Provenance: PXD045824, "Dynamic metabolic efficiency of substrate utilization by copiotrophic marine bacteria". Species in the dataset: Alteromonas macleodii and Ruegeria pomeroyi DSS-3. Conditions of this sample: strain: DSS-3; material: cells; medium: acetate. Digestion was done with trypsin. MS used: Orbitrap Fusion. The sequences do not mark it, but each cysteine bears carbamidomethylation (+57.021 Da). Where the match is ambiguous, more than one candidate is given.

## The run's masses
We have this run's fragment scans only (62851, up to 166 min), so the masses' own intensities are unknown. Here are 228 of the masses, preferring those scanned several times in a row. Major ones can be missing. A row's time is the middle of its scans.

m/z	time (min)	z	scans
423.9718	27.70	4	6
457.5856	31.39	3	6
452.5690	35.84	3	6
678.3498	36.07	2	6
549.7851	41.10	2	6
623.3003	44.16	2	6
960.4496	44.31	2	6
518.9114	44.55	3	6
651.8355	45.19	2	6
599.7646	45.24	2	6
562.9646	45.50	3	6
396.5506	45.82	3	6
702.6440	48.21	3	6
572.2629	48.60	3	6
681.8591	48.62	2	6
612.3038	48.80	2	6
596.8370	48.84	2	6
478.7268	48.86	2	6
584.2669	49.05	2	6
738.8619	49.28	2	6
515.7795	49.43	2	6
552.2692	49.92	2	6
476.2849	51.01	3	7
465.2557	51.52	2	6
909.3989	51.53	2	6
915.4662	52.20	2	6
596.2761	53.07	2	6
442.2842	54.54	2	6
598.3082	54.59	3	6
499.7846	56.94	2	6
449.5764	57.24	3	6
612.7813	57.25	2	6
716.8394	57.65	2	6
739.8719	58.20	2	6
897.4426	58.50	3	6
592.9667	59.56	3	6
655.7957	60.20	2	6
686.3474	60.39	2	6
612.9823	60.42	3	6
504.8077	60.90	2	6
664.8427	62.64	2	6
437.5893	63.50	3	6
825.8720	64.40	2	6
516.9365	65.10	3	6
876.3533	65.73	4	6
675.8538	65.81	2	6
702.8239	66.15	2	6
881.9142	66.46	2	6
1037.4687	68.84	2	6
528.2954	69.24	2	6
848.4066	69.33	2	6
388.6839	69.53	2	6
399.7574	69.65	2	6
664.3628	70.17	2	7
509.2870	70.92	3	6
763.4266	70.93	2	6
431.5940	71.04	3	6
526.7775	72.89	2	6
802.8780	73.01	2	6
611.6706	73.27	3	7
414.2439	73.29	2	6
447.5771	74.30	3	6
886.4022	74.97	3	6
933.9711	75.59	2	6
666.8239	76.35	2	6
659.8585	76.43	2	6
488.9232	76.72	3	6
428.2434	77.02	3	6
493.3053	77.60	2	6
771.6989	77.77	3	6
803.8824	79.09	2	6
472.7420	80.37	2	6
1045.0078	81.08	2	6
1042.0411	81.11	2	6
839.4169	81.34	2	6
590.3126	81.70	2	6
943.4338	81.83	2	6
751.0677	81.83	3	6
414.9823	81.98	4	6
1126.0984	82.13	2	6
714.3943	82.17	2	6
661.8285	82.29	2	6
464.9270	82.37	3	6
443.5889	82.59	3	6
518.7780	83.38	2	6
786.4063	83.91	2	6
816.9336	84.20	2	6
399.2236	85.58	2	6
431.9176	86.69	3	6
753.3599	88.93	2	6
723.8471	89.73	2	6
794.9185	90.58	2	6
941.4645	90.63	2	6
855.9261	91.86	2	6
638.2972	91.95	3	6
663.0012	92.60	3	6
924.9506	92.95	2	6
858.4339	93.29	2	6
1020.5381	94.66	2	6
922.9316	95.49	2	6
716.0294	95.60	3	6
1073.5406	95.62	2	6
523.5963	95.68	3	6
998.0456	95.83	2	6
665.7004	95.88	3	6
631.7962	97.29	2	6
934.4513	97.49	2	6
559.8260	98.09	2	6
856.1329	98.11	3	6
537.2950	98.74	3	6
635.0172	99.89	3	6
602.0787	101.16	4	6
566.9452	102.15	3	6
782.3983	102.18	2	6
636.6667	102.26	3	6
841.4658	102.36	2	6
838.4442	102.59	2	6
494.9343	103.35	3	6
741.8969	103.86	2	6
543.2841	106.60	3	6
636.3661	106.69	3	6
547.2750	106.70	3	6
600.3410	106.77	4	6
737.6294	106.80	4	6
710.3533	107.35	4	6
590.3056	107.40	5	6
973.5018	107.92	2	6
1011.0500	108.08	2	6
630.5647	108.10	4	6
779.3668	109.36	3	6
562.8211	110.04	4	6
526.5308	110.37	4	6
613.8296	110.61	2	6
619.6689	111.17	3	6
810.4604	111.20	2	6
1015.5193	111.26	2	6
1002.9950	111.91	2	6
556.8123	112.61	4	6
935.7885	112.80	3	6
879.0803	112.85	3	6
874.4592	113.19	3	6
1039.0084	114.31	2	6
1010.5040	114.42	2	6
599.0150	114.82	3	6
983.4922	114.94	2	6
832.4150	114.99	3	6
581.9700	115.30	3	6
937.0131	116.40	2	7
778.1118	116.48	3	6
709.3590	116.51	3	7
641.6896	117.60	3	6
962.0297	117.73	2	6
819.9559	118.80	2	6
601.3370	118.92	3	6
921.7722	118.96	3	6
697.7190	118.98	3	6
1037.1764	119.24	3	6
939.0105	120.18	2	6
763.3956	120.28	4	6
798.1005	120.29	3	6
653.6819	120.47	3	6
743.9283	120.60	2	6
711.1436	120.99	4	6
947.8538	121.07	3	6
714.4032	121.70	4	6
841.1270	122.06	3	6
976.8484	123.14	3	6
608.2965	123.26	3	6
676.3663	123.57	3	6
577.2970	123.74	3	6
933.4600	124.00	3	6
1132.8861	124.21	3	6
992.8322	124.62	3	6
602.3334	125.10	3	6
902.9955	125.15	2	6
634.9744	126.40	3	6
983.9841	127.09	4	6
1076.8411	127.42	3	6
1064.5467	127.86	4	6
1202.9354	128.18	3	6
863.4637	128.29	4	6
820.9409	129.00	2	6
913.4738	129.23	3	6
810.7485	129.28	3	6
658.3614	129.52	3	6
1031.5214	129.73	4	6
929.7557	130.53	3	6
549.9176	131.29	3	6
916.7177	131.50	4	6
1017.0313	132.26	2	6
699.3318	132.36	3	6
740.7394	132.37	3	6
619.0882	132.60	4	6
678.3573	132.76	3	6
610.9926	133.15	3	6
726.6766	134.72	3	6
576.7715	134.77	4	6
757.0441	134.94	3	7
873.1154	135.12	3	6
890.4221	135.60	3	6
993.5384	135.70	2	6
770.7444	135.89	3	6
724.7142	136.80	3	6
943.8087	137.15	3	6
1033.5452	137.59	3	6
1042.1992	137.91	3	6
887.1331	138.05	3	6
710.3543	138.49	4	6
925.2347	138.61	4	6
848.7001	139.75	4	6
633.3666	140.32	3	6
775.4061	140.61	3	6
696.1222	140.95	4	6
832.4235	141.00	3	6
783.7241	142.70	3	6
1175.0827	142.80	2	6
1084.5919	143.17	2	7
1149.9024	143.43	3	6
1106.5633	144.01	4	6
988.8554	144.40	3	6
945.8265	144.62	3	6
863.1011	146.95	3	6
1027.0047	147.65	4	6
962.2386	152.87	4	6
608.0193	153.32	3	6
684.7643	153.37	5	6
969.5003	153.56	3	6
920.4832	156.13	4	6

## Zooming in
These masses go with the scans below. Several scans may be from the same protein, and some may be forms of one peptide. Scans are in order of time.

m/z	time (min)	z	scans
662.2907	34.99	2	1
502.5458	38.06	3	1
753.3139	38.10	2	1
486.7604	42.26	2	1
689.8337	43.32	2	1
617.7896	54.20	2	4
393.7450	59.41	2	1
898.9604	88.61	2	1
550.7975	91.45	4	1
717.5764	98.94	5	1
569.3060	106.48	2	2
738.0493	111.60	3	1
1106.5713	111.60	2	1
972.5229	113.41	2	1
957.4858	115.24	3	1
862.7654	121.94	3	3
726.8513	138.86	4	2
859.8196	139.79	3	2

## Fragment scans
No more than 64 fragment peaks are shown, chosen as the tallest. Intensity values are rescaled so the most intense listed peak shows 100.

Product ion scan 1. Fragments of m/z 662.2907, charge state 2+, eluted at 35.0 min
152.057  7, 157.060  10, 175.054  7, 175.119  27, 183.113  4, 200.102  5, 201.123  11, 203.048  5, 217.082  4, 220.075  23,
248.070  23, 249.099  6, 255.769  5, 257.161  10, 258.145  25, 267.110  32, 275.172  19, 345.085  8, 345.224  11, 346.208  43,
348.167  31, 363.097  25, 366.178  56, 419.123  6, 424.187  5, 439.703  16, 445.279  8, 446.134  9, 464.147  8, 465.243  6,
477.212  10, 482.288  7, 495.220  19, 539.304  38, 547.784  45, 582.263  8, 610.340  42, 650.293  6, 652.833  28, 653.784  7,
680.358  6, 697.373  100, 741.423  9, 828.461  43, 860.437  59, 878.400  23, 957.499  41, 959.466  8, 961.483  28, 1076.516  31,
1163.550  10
Peptide: CSDTYSAGHAVR, 99%
Peaks accounted for: 697.373 -> y7, 860.437 -> y8, 610.340 -> y6, 539.304 -> y5, 1076.516 -> y10, 961.483 -> y9, 175.119 -> y1, 363.097 -> b3, 220.075 -> a2, 248.070 -> b2, 345.224 -> y3, 1163.550 -> y11, 257.161 -> y2-NH3, 446.134 -> b4-H2O, 464.147 -> b4, 345.085 -> b3-H2O, 653.784 -> prec-NH3²⁺, 482.288 -> y4, 217.082 -> int. DT
Probable co-eluting peptide: EVHESGPAAVAQK, charge 2, m/z 661.84; its peaks: 275.172 -> y2, 346.208 -> y3, 366.178 -> b3, 445.279 -> y4, 495.220 -> b4, 741.423 -> y8, 828.461 -> y9, 878.400 -> b9, 957.499 -> y10

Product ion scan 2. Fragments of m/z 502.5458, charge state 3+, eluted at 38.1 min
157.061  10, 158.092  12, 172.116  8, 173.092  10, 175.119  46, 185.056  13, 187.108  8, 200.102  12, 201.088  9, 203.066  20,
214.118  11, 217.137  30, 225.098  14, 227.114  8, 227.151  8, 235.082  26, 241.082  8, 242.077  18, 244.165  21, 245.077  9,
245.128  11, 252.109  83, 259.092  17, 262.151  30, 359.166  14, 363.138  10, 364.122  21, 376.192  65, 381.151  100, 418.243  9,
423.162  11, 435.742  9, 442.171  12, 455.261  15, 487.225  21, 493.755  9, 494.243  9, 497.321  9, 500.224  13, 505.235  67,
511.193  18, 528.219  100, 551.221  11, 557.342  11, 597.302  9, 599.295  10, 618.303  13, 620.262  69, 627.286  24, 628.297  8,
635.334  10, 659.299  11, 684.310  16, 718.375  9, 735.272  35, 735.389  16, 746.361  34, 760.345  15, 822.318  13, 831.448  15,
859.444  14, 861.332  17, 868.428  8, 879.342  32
Peptide: NHEFVGSDDENSR, 99%
Peaks accounted for: 381.151 -> b3, 528.219 -> b4, 252.109 -> b2, 620.262 -> y5, 505.235 -> y4, 376.192 -> y3, 175.119 -> y1, 879.342 -> y8, 262.151 -> y2, 235.082 -> b2-NH3, 627.286 -> b5, 364.122 -> b3-NH3, 487.225 -> y4-H2O, 203.066 -> int. SD, 511.193 -> b4-NH3, 861.332 -> y8-H2O, 684.310 -> b6, 359.166 -> y3-NH3, 822.318 -> y7, 500.224 -> a4, 185.056 -> int. SD-H2O, 158.092 -> y1-NH3, 363.138 -> b3-H2O, 599.295 -> a5, 245.077 -> int. DE

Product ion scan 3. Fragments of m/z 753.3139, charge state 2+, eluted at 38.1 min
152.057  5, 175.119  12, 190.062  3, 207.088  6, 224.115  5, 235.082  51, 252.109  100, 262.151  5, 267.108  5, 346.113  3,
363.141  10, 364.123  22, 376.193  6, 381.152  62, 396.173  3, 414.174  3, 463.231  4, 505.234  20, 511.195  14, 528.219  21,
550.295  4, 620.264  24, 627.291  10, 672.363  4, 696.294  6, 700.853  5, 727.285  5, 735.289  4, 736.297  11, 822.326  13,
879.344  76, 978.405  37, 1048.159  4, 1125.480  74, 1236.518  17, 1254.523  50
The same neutral mass as scan 2, in a different charge state and at about the same time. Recurring here: that scan's b5, y1, y2, y3, y4, y5, y7 and y8.
Peptide: NHEFVGSDDENSR, 99%
Peaks accounted for: 252.109 -> b2, 879.344 -> y8, 1125.480 -> y10, 381.152 -> b3, 235.082 -> b2-NH3, 1254.523 -> y11, 978.405 -> y9, 620.264 -> y5, 364.123 -> b3-NH3, 528.219 -> b4, 505.234 -> y4, 1236.518 -> y11-H2O, 511.195 -> b4-NH3, 822.326 -> y7, 175.119 -> y1, 363.141 -> b3-H2O, 627.291 -> b5, 696.294 -> y12²⁺, 376.193 -> y3, 224.115 -> a2, 267.108 -> int. HE, 262.151 -> y2, 735.289 -> y6, 414.174 -> int. HEF

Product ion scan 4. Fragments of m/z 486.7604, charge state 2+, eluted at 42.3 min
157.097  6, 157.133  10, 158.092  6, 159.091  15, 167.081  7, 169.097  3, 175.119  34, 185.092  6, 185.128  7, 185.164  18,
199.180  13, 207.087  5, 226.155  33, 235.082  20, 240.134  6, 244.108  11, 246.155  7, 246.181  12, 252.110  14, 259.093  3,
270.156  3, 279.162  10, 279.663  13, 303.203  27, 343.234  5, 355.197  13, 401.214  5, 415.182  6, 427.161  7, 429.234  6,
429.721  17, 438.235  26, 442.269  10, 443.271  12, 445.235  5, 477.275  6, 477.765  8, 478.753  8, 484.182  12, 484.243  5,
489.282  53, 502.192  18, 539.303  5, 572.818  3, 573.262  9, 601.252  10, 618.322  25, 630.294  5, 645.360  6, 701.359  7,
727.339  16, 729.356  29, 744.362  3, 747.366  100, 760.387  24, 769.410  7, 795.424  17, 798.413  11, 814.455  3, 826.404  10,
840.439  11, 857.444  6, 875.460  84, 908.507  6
Peptide: PKEEWGVK, 99%
Peaks accounted for: 747.366 -> y6, 875.460 -> y7, 489.282 -> y4, 226.155 -> b2, 729.356 -> y6-H2O, 303.203 -> y3, 438.235 -> y7²⁺, 618.322 -> y5, 502.192 -> int. EEWG, 429.721 -> y7-NH3²⁺, 727.339 -> b6, 159.091 -> imm. W, 355.197 -> b3, 246.181 -> y2, 798.413 -> a7, 244.108 -> int. WG, 826.404 -> b7, 573.262 -> int. KEEW, 857.444 -> y7-H2O, 157.097 -> int. GV, 484.243 -> b4, 259.093 -> int. EE

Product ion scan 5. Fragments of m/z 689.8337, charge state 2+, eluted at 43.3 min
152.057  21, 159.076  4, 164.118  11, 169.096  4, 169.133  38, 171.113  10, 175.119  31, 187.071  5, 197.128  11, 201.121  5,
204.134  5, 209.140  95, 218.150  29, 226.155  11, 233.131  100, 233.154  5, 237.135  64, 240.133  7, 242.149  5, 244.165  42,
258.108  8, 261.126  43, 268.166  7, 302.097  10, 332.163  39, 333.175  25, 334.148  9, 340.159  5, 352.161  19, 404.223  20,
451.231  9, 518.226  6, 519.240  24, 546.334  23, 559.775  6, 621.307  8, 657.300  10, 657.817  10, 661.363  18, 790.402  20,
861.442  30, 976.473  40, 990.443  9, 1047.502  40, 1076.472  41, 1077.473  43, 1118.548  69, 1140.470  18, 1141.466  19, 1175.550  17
Peptide: M(ox)IAADAEDAATRK, 99%
Peaks accounted for: 233.131 -> a2, 1118.548 -> y11, 261.126 -> b2, 1047.502 -> y10, 976.473 -> y9, 332.163 -> b3, 861.442 -> y8, 546.334 -> y5, 790.402 -> y7, 661.363 -> y6, 197.128 -> b2-CH4SO, 258.108 -> int. AAD, 268.166 -> b3-CH4SO, 559.775 -> y11²⁺, 518.226 -> b5, 187.071 -> int. AD, 159.076 -> int. AD-CO

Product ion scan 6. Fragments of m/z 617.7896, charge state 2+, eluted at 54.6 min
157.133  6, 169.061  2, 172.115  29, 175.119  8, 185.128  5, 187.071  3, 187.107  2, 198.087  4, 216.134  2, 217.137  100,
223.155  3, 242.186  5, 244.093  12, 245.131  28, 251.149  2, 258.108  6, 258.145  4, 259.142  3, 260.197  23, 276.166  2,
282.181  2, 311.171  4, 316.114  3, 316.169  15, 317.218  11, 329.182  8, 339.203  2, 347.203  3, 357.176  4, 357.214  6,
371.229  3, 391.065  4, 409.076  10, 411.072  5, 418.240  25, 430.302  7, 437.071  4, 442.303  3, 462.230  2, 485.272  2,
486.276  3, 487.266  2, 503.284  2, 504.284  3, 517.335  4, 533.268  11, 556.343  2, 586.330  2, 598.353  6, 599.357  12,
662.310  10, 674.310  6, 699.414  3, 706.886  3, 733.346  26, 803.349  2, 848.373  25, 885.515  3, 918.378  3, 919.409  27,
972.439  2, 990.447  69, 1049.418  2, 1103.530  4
Peptide: MIAADAEDAATR, 99%
Peaks accounted for: 217.137 -> a2, 990.447 -> y10, 245.131 -> b2, 919.409 -> y9, 733.346 -> y7, 848.373 -> y8, 418.240 -> y4, 316.169 -> b3, 533.268 -> y5, 662.310 -> y6, 175.119 -> y1, 258.108 -> int. AAD, 157.133 -> int. IA-CO, 185.128 -> int. IA, 1103.530 -> y11, 347.203 -> y3, 316.114 -> int. DAE, 187.071 -> int. AD, 259.142 -> y2-NH3, 276.166 -> y2, 972.439 -> y10-H2O

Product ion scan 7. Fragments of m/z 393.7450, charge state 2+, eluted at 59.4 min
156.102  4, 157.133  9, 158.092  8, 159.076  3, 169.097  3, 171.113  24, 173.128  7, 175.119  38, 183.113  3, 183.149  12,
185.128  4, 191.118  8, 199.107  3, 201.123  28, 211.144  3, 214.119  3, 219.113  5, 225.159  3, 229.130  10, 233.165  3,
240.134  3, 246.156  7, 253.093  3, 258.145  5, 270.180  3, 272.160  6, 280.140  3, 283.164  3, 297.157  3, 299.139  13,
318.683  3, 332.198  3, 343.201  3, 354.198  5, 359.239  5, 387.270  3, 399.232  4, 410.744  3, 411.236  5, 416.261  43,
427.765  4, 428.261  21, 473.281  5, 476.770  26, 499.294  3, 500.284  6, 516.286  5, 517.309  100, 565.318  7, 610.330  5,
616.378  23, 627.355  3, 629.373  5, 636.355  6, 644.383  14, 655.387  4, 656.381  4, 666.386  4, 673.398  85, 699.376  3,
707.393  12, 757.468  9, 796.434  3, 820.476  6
Peptide: LGVTGLAR, 99%
Peaks accounted for: 517.309 -> y5, 673.398 -> y7, 416.261 -> y4, 175.119 -> y1, 201.123 -> int. VT, 171.113 -> b2, 616.378 -> y6, 229.130 -> y2-NH3, 157.133 -> int. LA-CO, 158.092 -> y1-NH3, 173.128 -> int. VT-CO, 246.156 -> y2, 272.160 -> int. TGL, 500.284 -> y5-NH3, 258.145 -> int. GVT, 359.239 -> y3, 185.128 -> int. LA, 655.387 -> y7-H2O, 399.232 -> y4-NH3, 240.134 -> int. GVT-H2O, 270.180 -> b3, 499.294 -> y5-H2O, 183.113 -> int. VT-H2O, 159.076 -> int. TG

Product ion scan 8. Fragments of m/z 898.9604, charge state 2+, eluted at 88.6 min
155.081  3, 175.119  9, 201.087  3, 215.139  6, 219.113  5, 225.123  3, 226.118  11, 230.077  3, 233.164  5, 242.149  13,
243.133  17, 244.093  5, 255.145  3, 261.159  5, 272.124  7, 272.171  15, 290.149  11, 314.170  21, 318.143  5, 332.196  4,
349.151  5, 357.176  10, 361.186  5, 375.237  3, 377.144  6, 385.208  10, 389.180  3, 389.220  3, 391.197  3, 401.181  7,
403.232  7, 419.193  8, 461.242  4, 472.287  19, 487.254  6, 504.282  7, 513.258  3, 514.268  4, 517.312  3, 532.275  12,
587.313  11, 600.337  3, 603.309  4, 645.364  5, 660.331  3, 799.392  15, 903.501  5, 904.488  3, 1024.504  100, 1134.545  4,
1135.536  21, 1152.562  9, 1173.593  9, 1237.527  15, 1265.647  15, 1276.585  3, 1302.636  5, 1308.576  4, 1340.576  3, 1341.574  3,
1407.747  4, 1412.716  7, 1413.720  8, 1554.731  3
Peptide: IEAAFLQPQPDDTVPR, 99%
Peaks accounted for: 1024.504 -> y9, 1135.536 -> y10-NH3, 314.170 -> b3, 472.287 -> y4, 243.133 -> b2, 799.392 -> y7, 1265.647 -> y11, 272.171 -> y2, 242.149 -> int. LQ, 532.275 -> b5, 587.313 -> y5, 226.118 -> int. QP, 290.149 -> int. AAF, 385.208 -> b4, 1152.562 -> y10, 175.119 -> y1, 1413.720 -> y12 M+1, 419.193 -> int. EAAF, 403.232 -> int. AAFL, 1412.716 -> y12, 272.124 -> int. EAA, 504.282 -> a5, 215.139 -> a2, 233.164 -> int. FL-CO, 219.113 -> int. AF, 261.159 -> int. FL, 645.364 -> b6, 514.268 -> b5-H2O, 1134.545 -> y10-H2O, 332.196 -> int. AFL, 255.145 -> y2-NH3, 201.087 -> int. EA, 225.123 -> b2-H2O, 389.220 -> int. FLQ
Probable co-eluting peptide: DGGFIAPGYDSDLDEAR, charge 2, m/z 899.40; its peaks: 230.077 -> b3, 377.144 -> b4, 603.309 -> y5, 1237.527 -> y11, 1308.576 -> b13

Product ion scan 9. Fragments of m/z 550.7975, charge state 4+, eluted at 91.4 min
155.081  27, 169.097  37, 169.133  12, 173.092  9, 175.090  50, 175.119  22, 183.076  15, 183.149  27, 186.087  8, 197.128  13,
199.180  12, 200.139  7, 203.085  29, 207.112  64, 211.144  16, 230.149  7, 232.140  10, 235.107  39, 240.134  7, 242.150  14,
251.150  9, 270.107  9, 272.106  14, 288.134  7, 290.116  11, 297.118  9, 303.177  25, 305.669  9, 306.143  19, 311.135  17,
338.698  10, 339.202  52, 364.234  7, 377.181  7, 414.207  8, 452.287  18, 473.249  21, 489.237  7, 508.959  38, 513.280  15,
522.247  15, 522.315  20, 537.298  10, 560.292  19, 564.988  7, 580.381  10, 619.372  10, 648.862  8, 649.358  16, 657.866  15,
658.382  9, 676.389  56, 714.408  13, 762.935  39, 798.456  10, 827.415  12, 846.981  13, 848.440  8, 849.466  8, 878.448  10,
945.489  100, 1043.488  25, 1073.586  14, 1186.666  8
Peptide: AMSFAPAPLQLKPGDGPPHIR, 99%
Peaks accounted for: 945.489 -> y9, 207.112 -> int. SF-CO, 676.389 -> y6, 339.202 -> int. PLQ, 175.090 -> a2, 762.935 -> y14²⁺, 235.107 -> int. SF, 508.959 -> y14³⁺, 169.097 -> int. AP, 203.085 -> b2, 183.149 -> int. PL-CO, 155.081 -> int. PG, 175.119 -> y1, 473.249 -> y9²⁺, 522.315 -> y4, 306.143 -> int. SFA, 452.287 -> int. PLQL, 211.144 -> int. PL, 649.358 -> y12-NH3²⁺, 657.866 -> y12²⁺, 1073.586 -> y10, 272.106 -> b3-H2O, 242.150 -> int. LQ, 714.408 -> y13²⁺, 846.981 -> y16²⁺, 290.116 -> b3, 537.298 -> y10²⁺, 338.698 -> y6²⁺, 580.381 -> int. PLQLK, 619.372 -> y5, 798.456 -> y15²⁺, 270.107 -> int. PGD, 251.150 -> int. HI, 648.862 -> y12-H2O²⁺, 848.440 -> y8, 1186.666 -> y11, 564.988 -> y16³⁺, 288.134 -> int. SFA-H2O, 240.134 -> int. APA

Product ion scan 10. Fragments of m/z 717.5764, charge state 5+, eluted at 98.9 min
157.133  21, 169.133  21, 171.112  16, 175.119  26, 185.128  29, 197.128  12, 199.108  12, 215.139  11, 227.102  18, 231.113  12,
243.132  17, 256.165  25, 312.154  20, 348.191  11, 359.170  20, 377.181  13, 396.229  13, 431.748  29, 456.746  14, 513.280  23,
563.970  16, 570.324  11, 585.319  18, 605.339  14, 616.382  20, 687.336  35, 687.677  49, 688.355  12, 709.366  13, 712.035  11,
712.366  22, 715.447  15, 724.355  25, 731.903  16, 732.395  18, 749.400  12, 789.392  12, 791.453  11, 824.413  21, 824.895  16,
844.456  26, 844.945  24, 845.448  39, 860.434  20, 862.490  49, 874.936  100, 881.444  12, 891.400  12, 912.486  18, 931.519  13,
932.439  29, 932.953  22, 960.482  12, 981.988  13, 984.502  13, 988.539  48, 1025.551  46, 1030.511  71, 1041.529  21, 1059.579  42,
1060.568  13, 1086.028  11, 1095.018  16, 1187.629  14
Peptide: IGPRPQAAAYLAALEPVDPTTRHDEPQAQELAR as its M+2 isotope, 90%
Peaks accounted for: 874.936 -> y15²⁺, 1030.511 -> y18²⁺, 862.490 -> b9, 1025.551 -> b10, 687.336 -> y18³⁺, 932.439 -> y16²⁺, 431.748 -> b9²⁺, 185.128 -> int. LA, 175.119 -> y1, 256.165 -> int. LAA, 513.280 -> b10²⁺, 169.133 -> int. PV-CO, 157.133 -> int. LA-CO, 1041.529 -> y9, 312.154 -> int. PVD, 227.102 -> int. EP, 912.486 -> y8, 243.132 -> int. LE, 171.112 -> b2, 1095.018 -> y19²⁺, 456.746 -> y8²⁺, 605.339 -> b12²⁺, 981.988 -> y17²⁺, 396.229 -> b8²⁺, 377.181 -> int. AAAY, 197.128 -> int. PV, 199.108 -> int. PT, 791.453 -> b8, 1086.028 -> y19-H2O²⁺, 348.191 -> int. AYL, 215.139 -> int. LE-CO

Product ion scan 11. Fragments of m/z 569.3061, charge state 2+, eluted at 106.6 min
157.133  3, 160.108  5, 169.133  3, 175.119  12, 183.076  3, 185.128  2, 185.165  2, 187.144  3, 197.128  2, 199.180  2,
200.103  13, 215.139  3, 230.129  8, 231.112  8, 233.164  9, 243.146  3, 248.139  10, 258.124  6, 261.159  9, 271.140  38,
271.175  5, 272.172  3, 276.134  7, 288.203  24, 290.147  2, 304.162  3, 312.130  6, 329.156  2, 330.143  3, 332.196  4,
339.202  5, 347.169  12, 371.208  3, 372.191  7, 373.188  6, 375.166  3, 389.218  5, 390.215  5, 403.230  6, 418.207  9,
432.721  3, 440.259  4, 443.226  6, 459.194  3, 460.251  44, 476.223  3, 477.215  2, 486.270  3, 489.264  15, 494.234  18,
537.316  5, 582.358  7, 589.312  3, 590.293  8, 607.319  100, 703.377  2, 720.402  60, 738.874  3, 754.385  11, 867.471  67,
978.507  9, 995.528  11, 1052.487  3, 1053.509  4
Peptide: AAQFLFGDRL, 99%
Peaks accounted for: 607.319 -> y5, 867.471 -> y7, 720.402 -> y6, 460.251 -> y4, 271.140 -> b3, 288.203 -> y2, 489.264 -> y8-H2O²⁺, 200.103 -> int. AQ, 347.169 -> int. AQF, 995.528 -> y8, 248.139 -> int. QF-CO, 261.159 -> int. FL, 418.207 -> b4, 233.164 -> int. FL-CO, 978.507 -> y8-NH3, 590.293 -> y5-NH3, 276.134 -> int. QF, 403.230 -> y3, 443.226 -> y4-NH3, 390.215 -> a4, 389.218 -> int. QFL, 271.175 -> y2-NH3, 243.146 -> a3, 476.223 -> int. FGDR, 589.312 -> y5-H2O, 304.162 -> y5²⁺, 329.156 -> int. GDR, 703.377 -> y6-NH3

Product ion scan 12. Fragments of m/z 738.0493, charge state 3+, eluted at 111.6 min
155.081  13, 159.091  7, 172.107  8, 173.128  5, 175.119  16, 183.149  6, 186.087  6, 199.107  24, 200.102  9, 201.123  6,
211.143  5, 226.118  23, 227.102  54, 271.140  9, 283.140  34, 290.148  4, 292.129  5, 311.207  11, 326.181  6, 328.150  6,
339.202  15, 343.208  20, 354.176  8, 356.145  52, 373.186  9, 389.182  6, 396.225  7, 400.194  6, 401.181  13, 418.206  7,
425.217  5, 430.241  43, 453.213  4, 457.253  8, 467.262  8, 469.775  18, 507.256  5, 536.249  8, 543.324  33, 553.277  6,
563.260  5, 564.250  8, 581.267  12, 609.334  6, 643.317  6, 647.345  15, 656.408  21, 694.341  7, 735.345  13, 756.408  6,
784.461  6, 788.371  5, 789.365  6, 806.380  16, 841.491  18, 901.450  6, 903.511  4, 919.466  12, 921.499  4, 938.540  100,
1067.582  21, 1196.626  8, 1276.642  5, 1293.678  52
Peptide: QAAFYPGALPEEPGQLLSPAR, 99%
Peaks accounted for: 938.540 -> y9, 227.102 -> int. PE, 356.145 -> int. PEE, 1293.678 -> y12, 430.241 -> y4, 283.140 -> int. PGQ, 543.324 -> y5, 199.107 -> int. PE-CO, 226.118 -> int. PGA, 656.408 -> y6, 1067.582 -> y10, 343.208 -> y3, 469.775 -> y9²⁺, 841.491 -> y8, 175.119 -> y1, 806.380 -> b8, 339.202 -> int. PGAL, 647.345 -> y12²⁺, 735.345 -> b7, 401.181 -> b4-NH3, 155.081 -> int. PG, 581.267 -> b5, 919.466 -> b9, 271.140 -> b3, 200.102 -> b2, 564.250 -> b5-NH3, 1196.626 -> y11, 172.107 -> y3²⁺, 396.225 -> int. PGQL, 418.206 -> b4, 186.087 -> int. GQ, 400.194 -> b4-H2O, 901.450 -> b9-H2O, 389.182 -> int. YPGA, 201.123 -> int. LS, 784.461 -> y7, 183.149 -> int. LP-CO, 553.277 -> a5, 326.181 -> y3-NH3, 173.128 -> int. LS-CO, 788.371 -> b8-H2O, 1276.642 -> y12-NH3, 211.143 -> int. LP, 563.260 -> b5-H2O, 453.213 -> int. AAFY, 290.148 -> int. AAF

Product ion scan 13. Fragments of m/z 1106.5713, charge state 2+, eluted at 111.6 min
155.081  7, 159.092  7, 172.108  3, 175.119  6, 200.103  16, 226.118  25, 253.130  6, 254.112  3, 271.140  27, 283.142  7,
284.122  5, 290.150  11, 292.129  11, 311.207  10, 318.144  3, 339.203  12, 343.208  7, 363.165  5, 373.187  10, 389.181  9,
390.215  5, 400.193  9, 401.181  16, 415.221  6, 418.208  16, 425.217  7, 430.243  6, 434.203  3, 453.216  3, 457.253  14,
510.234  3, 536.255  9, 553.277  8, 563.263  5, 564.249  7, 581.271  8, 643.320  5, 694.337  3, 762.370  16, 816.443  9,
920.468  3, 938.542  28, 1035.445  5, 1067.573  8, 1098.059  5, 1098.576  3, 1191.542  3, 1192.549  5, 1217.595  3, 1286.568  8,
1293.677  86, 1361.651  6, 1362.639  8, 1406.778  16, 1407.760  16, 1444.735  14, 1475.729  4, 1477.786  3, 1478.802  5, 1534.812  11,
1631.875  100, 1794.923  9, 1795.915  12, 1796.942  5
The same neutral mass as scan 12, at another charge and at about the same time. The peaks in common include that scan's b4, b5, y1, y3, y4, y9, y10 and y12.
Peptide: QAAFYPGALPEEPGQLLSPAR, 99%
Peaks accounted for: 1631.875 -> y16, 1293.677 -> y12, 938.542 -> y9, 271.140 -> b3, 226.118 -> int. PGA, 418.208 -> b4, 401.181 -> b4-NH3, 200.103 -> b2, 339.203 -> int. PGAL, 1795.915 -> y17 M+1, 290.150 -> int. AAF, 1534.812 -> y15, 816.443 -> y16²⁺, 1794.923 -> y17, 389.181 -> int. YPGA, 400.193 -> b4-H2O, 581.271 -> b5, 1067.573 -> y10, 553.277 -> a5, 283.142 -> int. PGQ, 564.249 -> b5-NH3, 155.081 -> int. PG, 343.208 -> y3, 175.119 -> y1, 430.243 -> y4, 253.130 -> b3-H2O, 1098.059 -> prec-NH3²⁺, 1478.802 -> y14 M+1, 390.215 -> a4, 284.122 -> int. EPG, 563.263 -> b5-H2O, 172.108 -> a2, 254.112 -> b3-NH3, 318.144 -> int. YPG, 1477.786 -> y14

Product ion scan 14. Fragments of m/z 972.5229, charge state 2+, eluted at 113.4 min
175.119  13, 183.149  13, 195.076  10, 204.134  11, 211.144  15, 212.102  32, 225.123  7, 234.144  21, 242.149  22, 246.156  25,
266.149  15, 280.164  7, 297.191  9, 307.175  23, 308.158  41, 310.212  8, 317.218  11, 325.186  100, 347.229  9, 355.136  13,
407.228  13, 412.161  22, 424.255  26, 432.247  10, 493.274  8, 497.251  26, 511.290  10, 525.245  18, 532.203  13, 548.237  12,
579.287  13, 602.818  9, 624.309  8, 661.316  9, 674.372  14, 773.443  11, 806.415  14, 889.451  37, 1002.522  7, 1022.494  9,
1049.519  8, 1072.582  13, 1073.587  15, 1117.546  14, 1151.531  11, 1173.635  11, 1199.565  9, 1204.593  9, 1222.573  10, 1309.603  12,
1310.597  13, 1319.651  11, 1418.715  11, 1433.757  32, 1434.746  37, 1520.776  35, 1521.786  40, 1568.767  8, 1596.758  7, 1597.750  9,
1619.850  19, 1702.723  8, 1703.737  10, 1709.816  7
Peptide: NPIVSPYTGEIVELDLGK, 99%
Peaks accounted for: 325.186 -> b3, 308.158 -> b3-NH3, 1521.786 -> y14 M+1, 1520.776 -> y14, 212.102 -> b2, 1433.757 -> y13, 424.255 -> b4, 307.175 -> b3-H2O, 1619.850 -> y15, 211.144 -> int. PI, 1073.587 -> y10 M+1, 674.372 -> y6, 1072.582 -> y10, 407.228 -> b4-NH3, 183.149 -> int. PI-CO, 548.237 -> int. PYTGE, 773.443 -> y7, 317.218 -> y3, 204.134 -> y2, 1173.635 -> y11, 195.076 -> b2-NH3, 432.247 -> y4, 511.290 -> b5, 661.316 -> int. PYTGEI, 297.191 -> a3, 493.274 -> b5-H2O, 310.212 -> int. PIV

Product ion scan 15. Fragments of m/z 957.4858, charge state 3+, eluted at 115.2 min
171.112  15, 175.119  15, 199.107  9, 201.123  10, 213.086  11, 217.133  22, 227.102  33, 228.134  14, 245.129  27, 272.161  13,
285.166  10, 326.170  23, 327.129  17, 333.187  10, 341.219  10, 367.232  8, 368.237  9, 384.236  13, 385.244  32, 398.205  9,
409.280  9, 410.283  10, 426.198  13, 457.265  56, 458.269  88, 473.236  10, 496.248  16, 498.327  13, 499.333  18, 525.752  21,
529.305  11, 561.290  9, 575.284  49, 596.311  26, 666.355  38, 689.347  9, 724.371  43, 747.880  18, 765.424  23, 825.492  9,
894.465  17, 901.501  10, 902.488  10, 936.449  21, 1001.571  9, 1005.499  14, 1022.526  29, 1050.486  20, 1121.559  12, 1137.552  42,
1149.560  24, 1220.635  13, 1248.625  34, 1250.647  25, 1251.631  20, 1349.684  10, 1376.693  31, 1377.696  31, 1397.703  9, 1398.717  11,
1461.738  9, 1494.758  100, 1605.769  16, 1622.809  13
Peptide: AGRVPDQPDNVVQPFIDQEVGLYASR, 99%
Peaks accounted for: 1494.758 -> y13, 575.284 -> b11²⁺, 724.371 -> b7, 1137.552 -> y10, 666.355 -> y6, 1248.625 -> b12, 1376.693 -> b13, 1377.696 -> b13 M+1, 1022.526 -> y9, 245.129 -> int. PF, 596.311 -> b6, 1250.647 -> y11, 1149.560 -> b11, 765.424 -> y7, 217.133 -> int. PF-CO, 525.752 -> b10²⁺, 936.449 -> b9, 1050.486 -> b10, 747.880 -> y13²⁺, 894.465 -> y8, 327.129 -> int. PDN, 496.248 -> y4, 1605.769 -> y14-NH3, 171.112 -> int. GL, 175.119 -> y1, 228.134 -> int. VQ, 1005.499 -> y9-NH3, 1220.635 -> a12, 426.198 -> int. PDNV, 384.236 -> b4, 1622.809 -> y14, 1121.559 -> a11, 213.086 -> int. PD, 1398.717 -> y12 M+1, 285.166 -> b3, 333.187 -> y3, 473.236 -> int. PFID, 1397.703 -> y12

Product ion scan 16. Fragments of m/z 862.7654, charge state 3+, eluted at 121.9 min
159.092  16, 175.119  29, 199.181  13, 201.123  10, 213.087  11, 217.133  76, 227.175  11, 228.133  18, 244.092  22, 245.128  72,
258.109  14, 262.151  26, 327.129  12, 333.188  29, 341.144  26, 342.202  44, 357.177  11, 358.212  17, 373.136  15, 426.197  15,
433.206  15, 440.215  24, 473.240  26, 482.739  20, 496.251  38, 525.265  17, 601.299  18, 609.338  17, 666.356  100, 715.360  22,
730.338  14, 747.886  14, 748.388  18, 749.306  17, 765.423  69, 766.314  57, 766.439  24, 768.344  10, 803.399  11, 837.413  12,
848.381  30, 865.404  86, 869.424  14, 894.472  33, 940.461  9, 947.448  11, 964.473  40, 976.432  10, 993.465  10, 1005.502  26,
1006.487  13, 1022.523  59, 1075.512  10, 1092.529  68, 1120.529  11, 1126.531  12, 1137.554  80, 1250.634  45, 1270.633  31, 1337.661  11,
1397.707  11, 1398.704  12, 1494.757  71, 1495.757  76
Relative to scan 15, this peptide measures about 284.16 Da lighter. Shared peaks include that scan's y7, y8, y9, y10, y11, y12, y13 and y13²⁺. Moved by the same mass: that scan's b7 to 440.215 (b4 here), b11 to 865.404 (b8 here), b12 to 964.473 (b9 here), b13 to 1092.529 (b10 here).
Peptide: VPDQPDNVVQPFIDQEVGLYASR, 99%
Peaks accounted for: 666.356 -> y6, 865.404 -> b8, 1137.554 -> y10, 217.133 -> int. PF-CO, 1495.757 -> y13 M+1, 245.128 -> int. PF, 1494.757 -> y13, 765.423 -> y7, 1092.529 -> b10, 1022.523 -> y9, 1250.634 -> y11, 964.473 -> b9, 496.251 -> y4, 894.472 -> y8, 848.381 -> b8-NH3, 333.188 -> y3, 175.119 -> y1, 1005.502 -> y9-NH3, 341.144 -> int. PDQ, 473.240 -> int. PFID, 262.151 -> y2, 440.215 -> b4, 244.092 -> int. DQ, 601.299 -> int. PFIDQ, 748.388 -> y13²⁺ M+1, 228.133 -> int. VQ, 525.265 -> int. PDNVV, 358.212 -> int. PFI, 749.306 -> b7-NH3, 609.338 -> y5, 426.197 -> int. PDNV, 373.136 -> int. DQE, 730.338 -> int. PFIDQE, 258.109 -> int. QE, 747.886 -> y13²⁺, 327.129 -> int. PDN, 837.413 -> a8, 1398.704 -> y12 M+1, 803.399 -> y14-NH3²⁺, 1397.707 -> y12, 1120.529 -> y10-NH3, 357.177 -> int. IDQ, 947.448 -> b9-NH3, 213.087 -> int. PD, 1075.512 -> b10-NH3

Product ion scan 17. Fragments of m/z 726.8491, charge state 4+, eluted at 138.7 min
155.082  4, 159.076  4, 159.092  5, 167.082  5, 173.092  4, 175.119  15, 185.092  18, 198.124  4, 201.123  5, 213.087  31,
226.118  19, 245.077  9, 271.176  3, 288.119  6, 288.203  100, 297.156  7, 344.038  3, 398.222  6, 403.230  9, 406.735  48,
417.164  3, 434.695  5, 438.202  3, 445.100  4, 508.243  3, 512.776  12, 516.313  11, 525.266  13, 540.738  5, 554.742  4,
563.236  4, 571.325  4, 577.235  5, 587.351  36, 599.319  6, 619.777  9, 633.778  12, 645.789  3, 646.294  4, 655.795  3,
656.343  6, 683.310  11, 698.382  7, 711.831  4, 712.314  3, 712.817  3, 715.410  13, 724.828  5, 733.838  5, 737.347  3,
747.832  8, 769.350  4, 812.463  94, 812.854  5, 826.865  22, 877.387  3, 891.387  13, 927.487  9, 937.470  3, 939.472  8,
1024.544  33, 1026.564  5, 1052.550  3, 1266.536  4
Peptide: not identified

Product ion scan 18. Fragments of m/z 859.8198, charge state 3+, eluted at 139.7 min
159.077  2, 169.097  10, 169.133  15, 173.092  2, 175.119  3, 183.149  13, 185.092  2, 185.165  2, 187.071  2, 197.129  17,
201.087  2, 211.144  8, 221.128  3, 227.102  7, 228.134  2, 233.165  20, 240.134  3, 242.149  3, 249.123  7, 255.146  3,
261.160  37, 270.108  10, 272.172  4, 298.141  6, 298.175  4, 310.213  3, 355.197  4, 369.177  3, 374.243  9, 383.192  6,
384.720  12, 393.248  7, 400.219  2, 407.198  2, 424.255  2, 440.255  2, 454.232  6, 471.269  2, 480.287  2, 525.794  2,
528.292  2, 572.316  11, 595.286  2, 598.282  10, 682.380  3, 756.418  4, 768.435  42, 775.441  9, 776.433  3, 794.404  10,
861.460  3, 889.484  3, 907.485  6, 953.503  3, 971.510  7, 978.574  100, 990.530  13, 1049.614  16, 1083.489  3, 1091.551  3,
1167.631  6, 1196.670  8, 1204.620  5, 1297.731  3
Peptide: FLLPGDLAGSPVLTFAPLPVTGAAPR, 99%
Peaks accounted for: 978.574 -> y10, 768.435 -> y8, 261.160 -> b2, 233.165 -> a2, 197.129 -> int. PV, 1049.614 -> y11, 169.133 -> int. PV-CO, 183.149 -> int. LP-CO, 384.720 -> y8²⁺, 572.316 -> y6, 169.097 -> int. AP, 270.108 -> int. PGD, 374.243 -> b3, 1196.670 -> y12, 211.144 -> int. LP, 249.123 -> int. TF, 971.510 -> b10, 454.232 -> y5-NH3, 383.192 -> int. LPGD, 1167.631 -> b12, 355.197 -> int. PVTG, 756.418 -> b7, 272.172 -> y2, 298.175 -> int. PVT, 1297.731 -> y13, 175.119 -> y1, 953.503 -> b10-H2O, 240.134 -> int. AAP, 221.128 -> int. TF-CO, 242.149 -> int. LAG, 310.213 -> int. PVL, 255.146 -> y2-NH3, 471.269 -> y5, 159.077 -> int. TG, 185.092 -> int. SP

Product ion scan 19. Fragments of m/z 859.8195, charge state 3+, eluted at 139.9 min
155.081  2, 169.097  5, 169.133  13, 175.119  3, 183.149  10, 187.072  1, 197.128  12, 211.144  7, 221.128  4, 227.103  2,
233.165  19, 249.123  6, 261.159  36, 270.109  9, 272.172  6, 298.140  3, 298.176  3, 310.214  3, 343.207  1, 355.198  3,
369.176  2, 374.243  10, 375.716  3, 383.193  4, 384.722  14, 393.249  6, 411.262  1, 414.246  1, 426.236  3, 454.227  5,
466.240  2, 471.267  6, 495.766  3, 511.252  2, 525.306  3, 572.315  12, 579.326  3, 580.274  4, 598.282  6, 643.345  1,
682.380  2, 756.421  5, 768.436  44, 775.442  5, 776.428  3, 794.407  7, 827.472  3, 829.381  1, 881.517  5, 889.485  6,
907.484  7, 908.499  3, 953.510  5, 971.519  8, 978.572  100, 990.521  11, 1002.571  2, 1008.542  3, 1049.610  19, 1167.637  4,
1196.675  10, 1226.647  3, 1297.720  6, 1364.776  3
Same precursor as scan 18 and at about the same time. Recurring here: scan 18's y5, y6, y8, y8²⁺, y10, y11, y12 and y13.
Peptide: FLLPGDLAGSPVLTFAPLPVTGAAPR, 99%
Peaks accounted for: 978.572 -> y10, 768.436 -> y8, 261.159 -> b2, 233.165 -> a2, 1049.610 -> y11, 384.722 -> y8²⁺, 169.133 -> int. PV-CO, 572.315 -> y6, 197.128 -> int. PV, 374.243 -> b3, 183.149 -> int. LP-CO, 1196.675 -> y12, 270.109 -> int. PGD, 971.519 -> b10, 211.144 -> int. LP, 471.267 -> y5, 1297.720 -> y13, 272.172 -> y2, 249.123 -> int. TF, 169.097 -> int. AP, 454.227 -> int. PGDLA, 756.421 -> b7, 881.517 -> y9, 953.510 -> b10-H2O, 221.128 -> int. TF-CO, 1167.637 -> b12, 383.193 -> int. LPGD, 355.198 -> int. PVTG, 310.214 -> int. PVL, 827.472 -> b8, 175.119 -> y1, 375.716 -> y8-H2O²⁺, 426.236 -> int. PVTGA, 525.306 -> y11²⁺, 298.176 -> int. PVT, 511.252 -> int. PGDLAG, 155.081 -> int. PG, 414.246 -> y4, 643.345 -> b6, 411.262 -> int. PVLT, 343.207 -> y3

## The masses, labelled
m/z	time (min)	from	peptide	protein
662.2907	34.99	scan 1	CSDTYSAGHAVR	Transcriptional regulator, LysR family (Q5LNG5)
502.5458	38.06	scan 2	NHEFVGSDDENSR	Transcriptional regulator, LysR family (Q5LNG5)
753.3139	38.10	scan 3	NHEFVGSDDENSR	Transcriptional regulator, LysR family (Q5LNG5)
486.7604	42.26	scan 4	PKEEWGVK	TIGR02300 family protein (Q5LME0)
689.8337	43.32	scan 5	M(ox)IAADAEDAATRK	TIGR02300 family protein (Q5LME0)
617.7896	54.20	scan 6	MIAADAEDAATR	TIGR02300 family protein (Q5LME0)
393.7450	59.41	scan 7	LGVTGLAR	YcjX family protein (Q5LNR1)
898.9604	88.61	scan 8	IEAAFLQPQPDDTVPR	YcjX family protein (Q5LNR1)
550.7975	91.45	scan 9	AMSFAPAPLQLKPGDGPPHIR	YcjX family protein (Q5LNR1)
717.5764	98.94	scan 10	IGPRPQAAAYLAALEPVDPTTRHDEPQAQELAR as its M+2 isotope	YcjX family protein (Q5LNR1)
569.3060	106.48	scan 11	AAQFLFGDRL	YcjX family protein (Q5LNR1)
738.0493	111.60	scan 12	QAAFYPGALPEEPGQLLSPAR	YcjX family protein (Q5LNR1)
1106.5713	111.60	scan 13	QAAFYPGALPEEPGQLLSPAR	YcjX family protein (Q5LNR1)
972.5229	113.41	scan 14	NPIVSPYTGEIVELDLGK	TIGR02300 family protein (Q5LME0)
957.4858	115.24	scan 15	AGRVPDQPDNVVQPFIDQEVGLYASR	Transcriptional regulator, LysR family (Q5LNG5)
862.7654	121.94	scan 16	VPDQPDNVVQPFIDQEVGLYASR	Transcriptional regulator, LysR family (Q5LNG5)
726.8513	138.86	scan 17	unknown	-
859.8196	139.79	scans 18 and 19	FLLPGDLAGSPVLTFAPLPVTGAAPR	YcjX family protein (Q5LNR1)

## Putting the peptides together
- Scans 1, 2, 3, 15 and 16: 4 peptides of Transcriptional regulator, LysR family (SPO3240, Q5LNG5). These scans cover residues 144-169, 186-198 and 218-229 of its 292 residues.
- Scans 4, 5, 6 and 14: 4 peptides of TIGR02300 family protein (SPO3623, Q5LME0). These scans cover residues 2-9, 25-42 and 45-57 of its 108 residues.
- Scans 7, 8, 9, 10, 11, 12, 13, 18 and 19: 7 peptides of YcjX family protein (SPO3142, Q5LNR1). These scans cover residues 32-39, 70-85, 166-198, 220-245, 405-425, 438-458 and 462-471 of its 471 residues.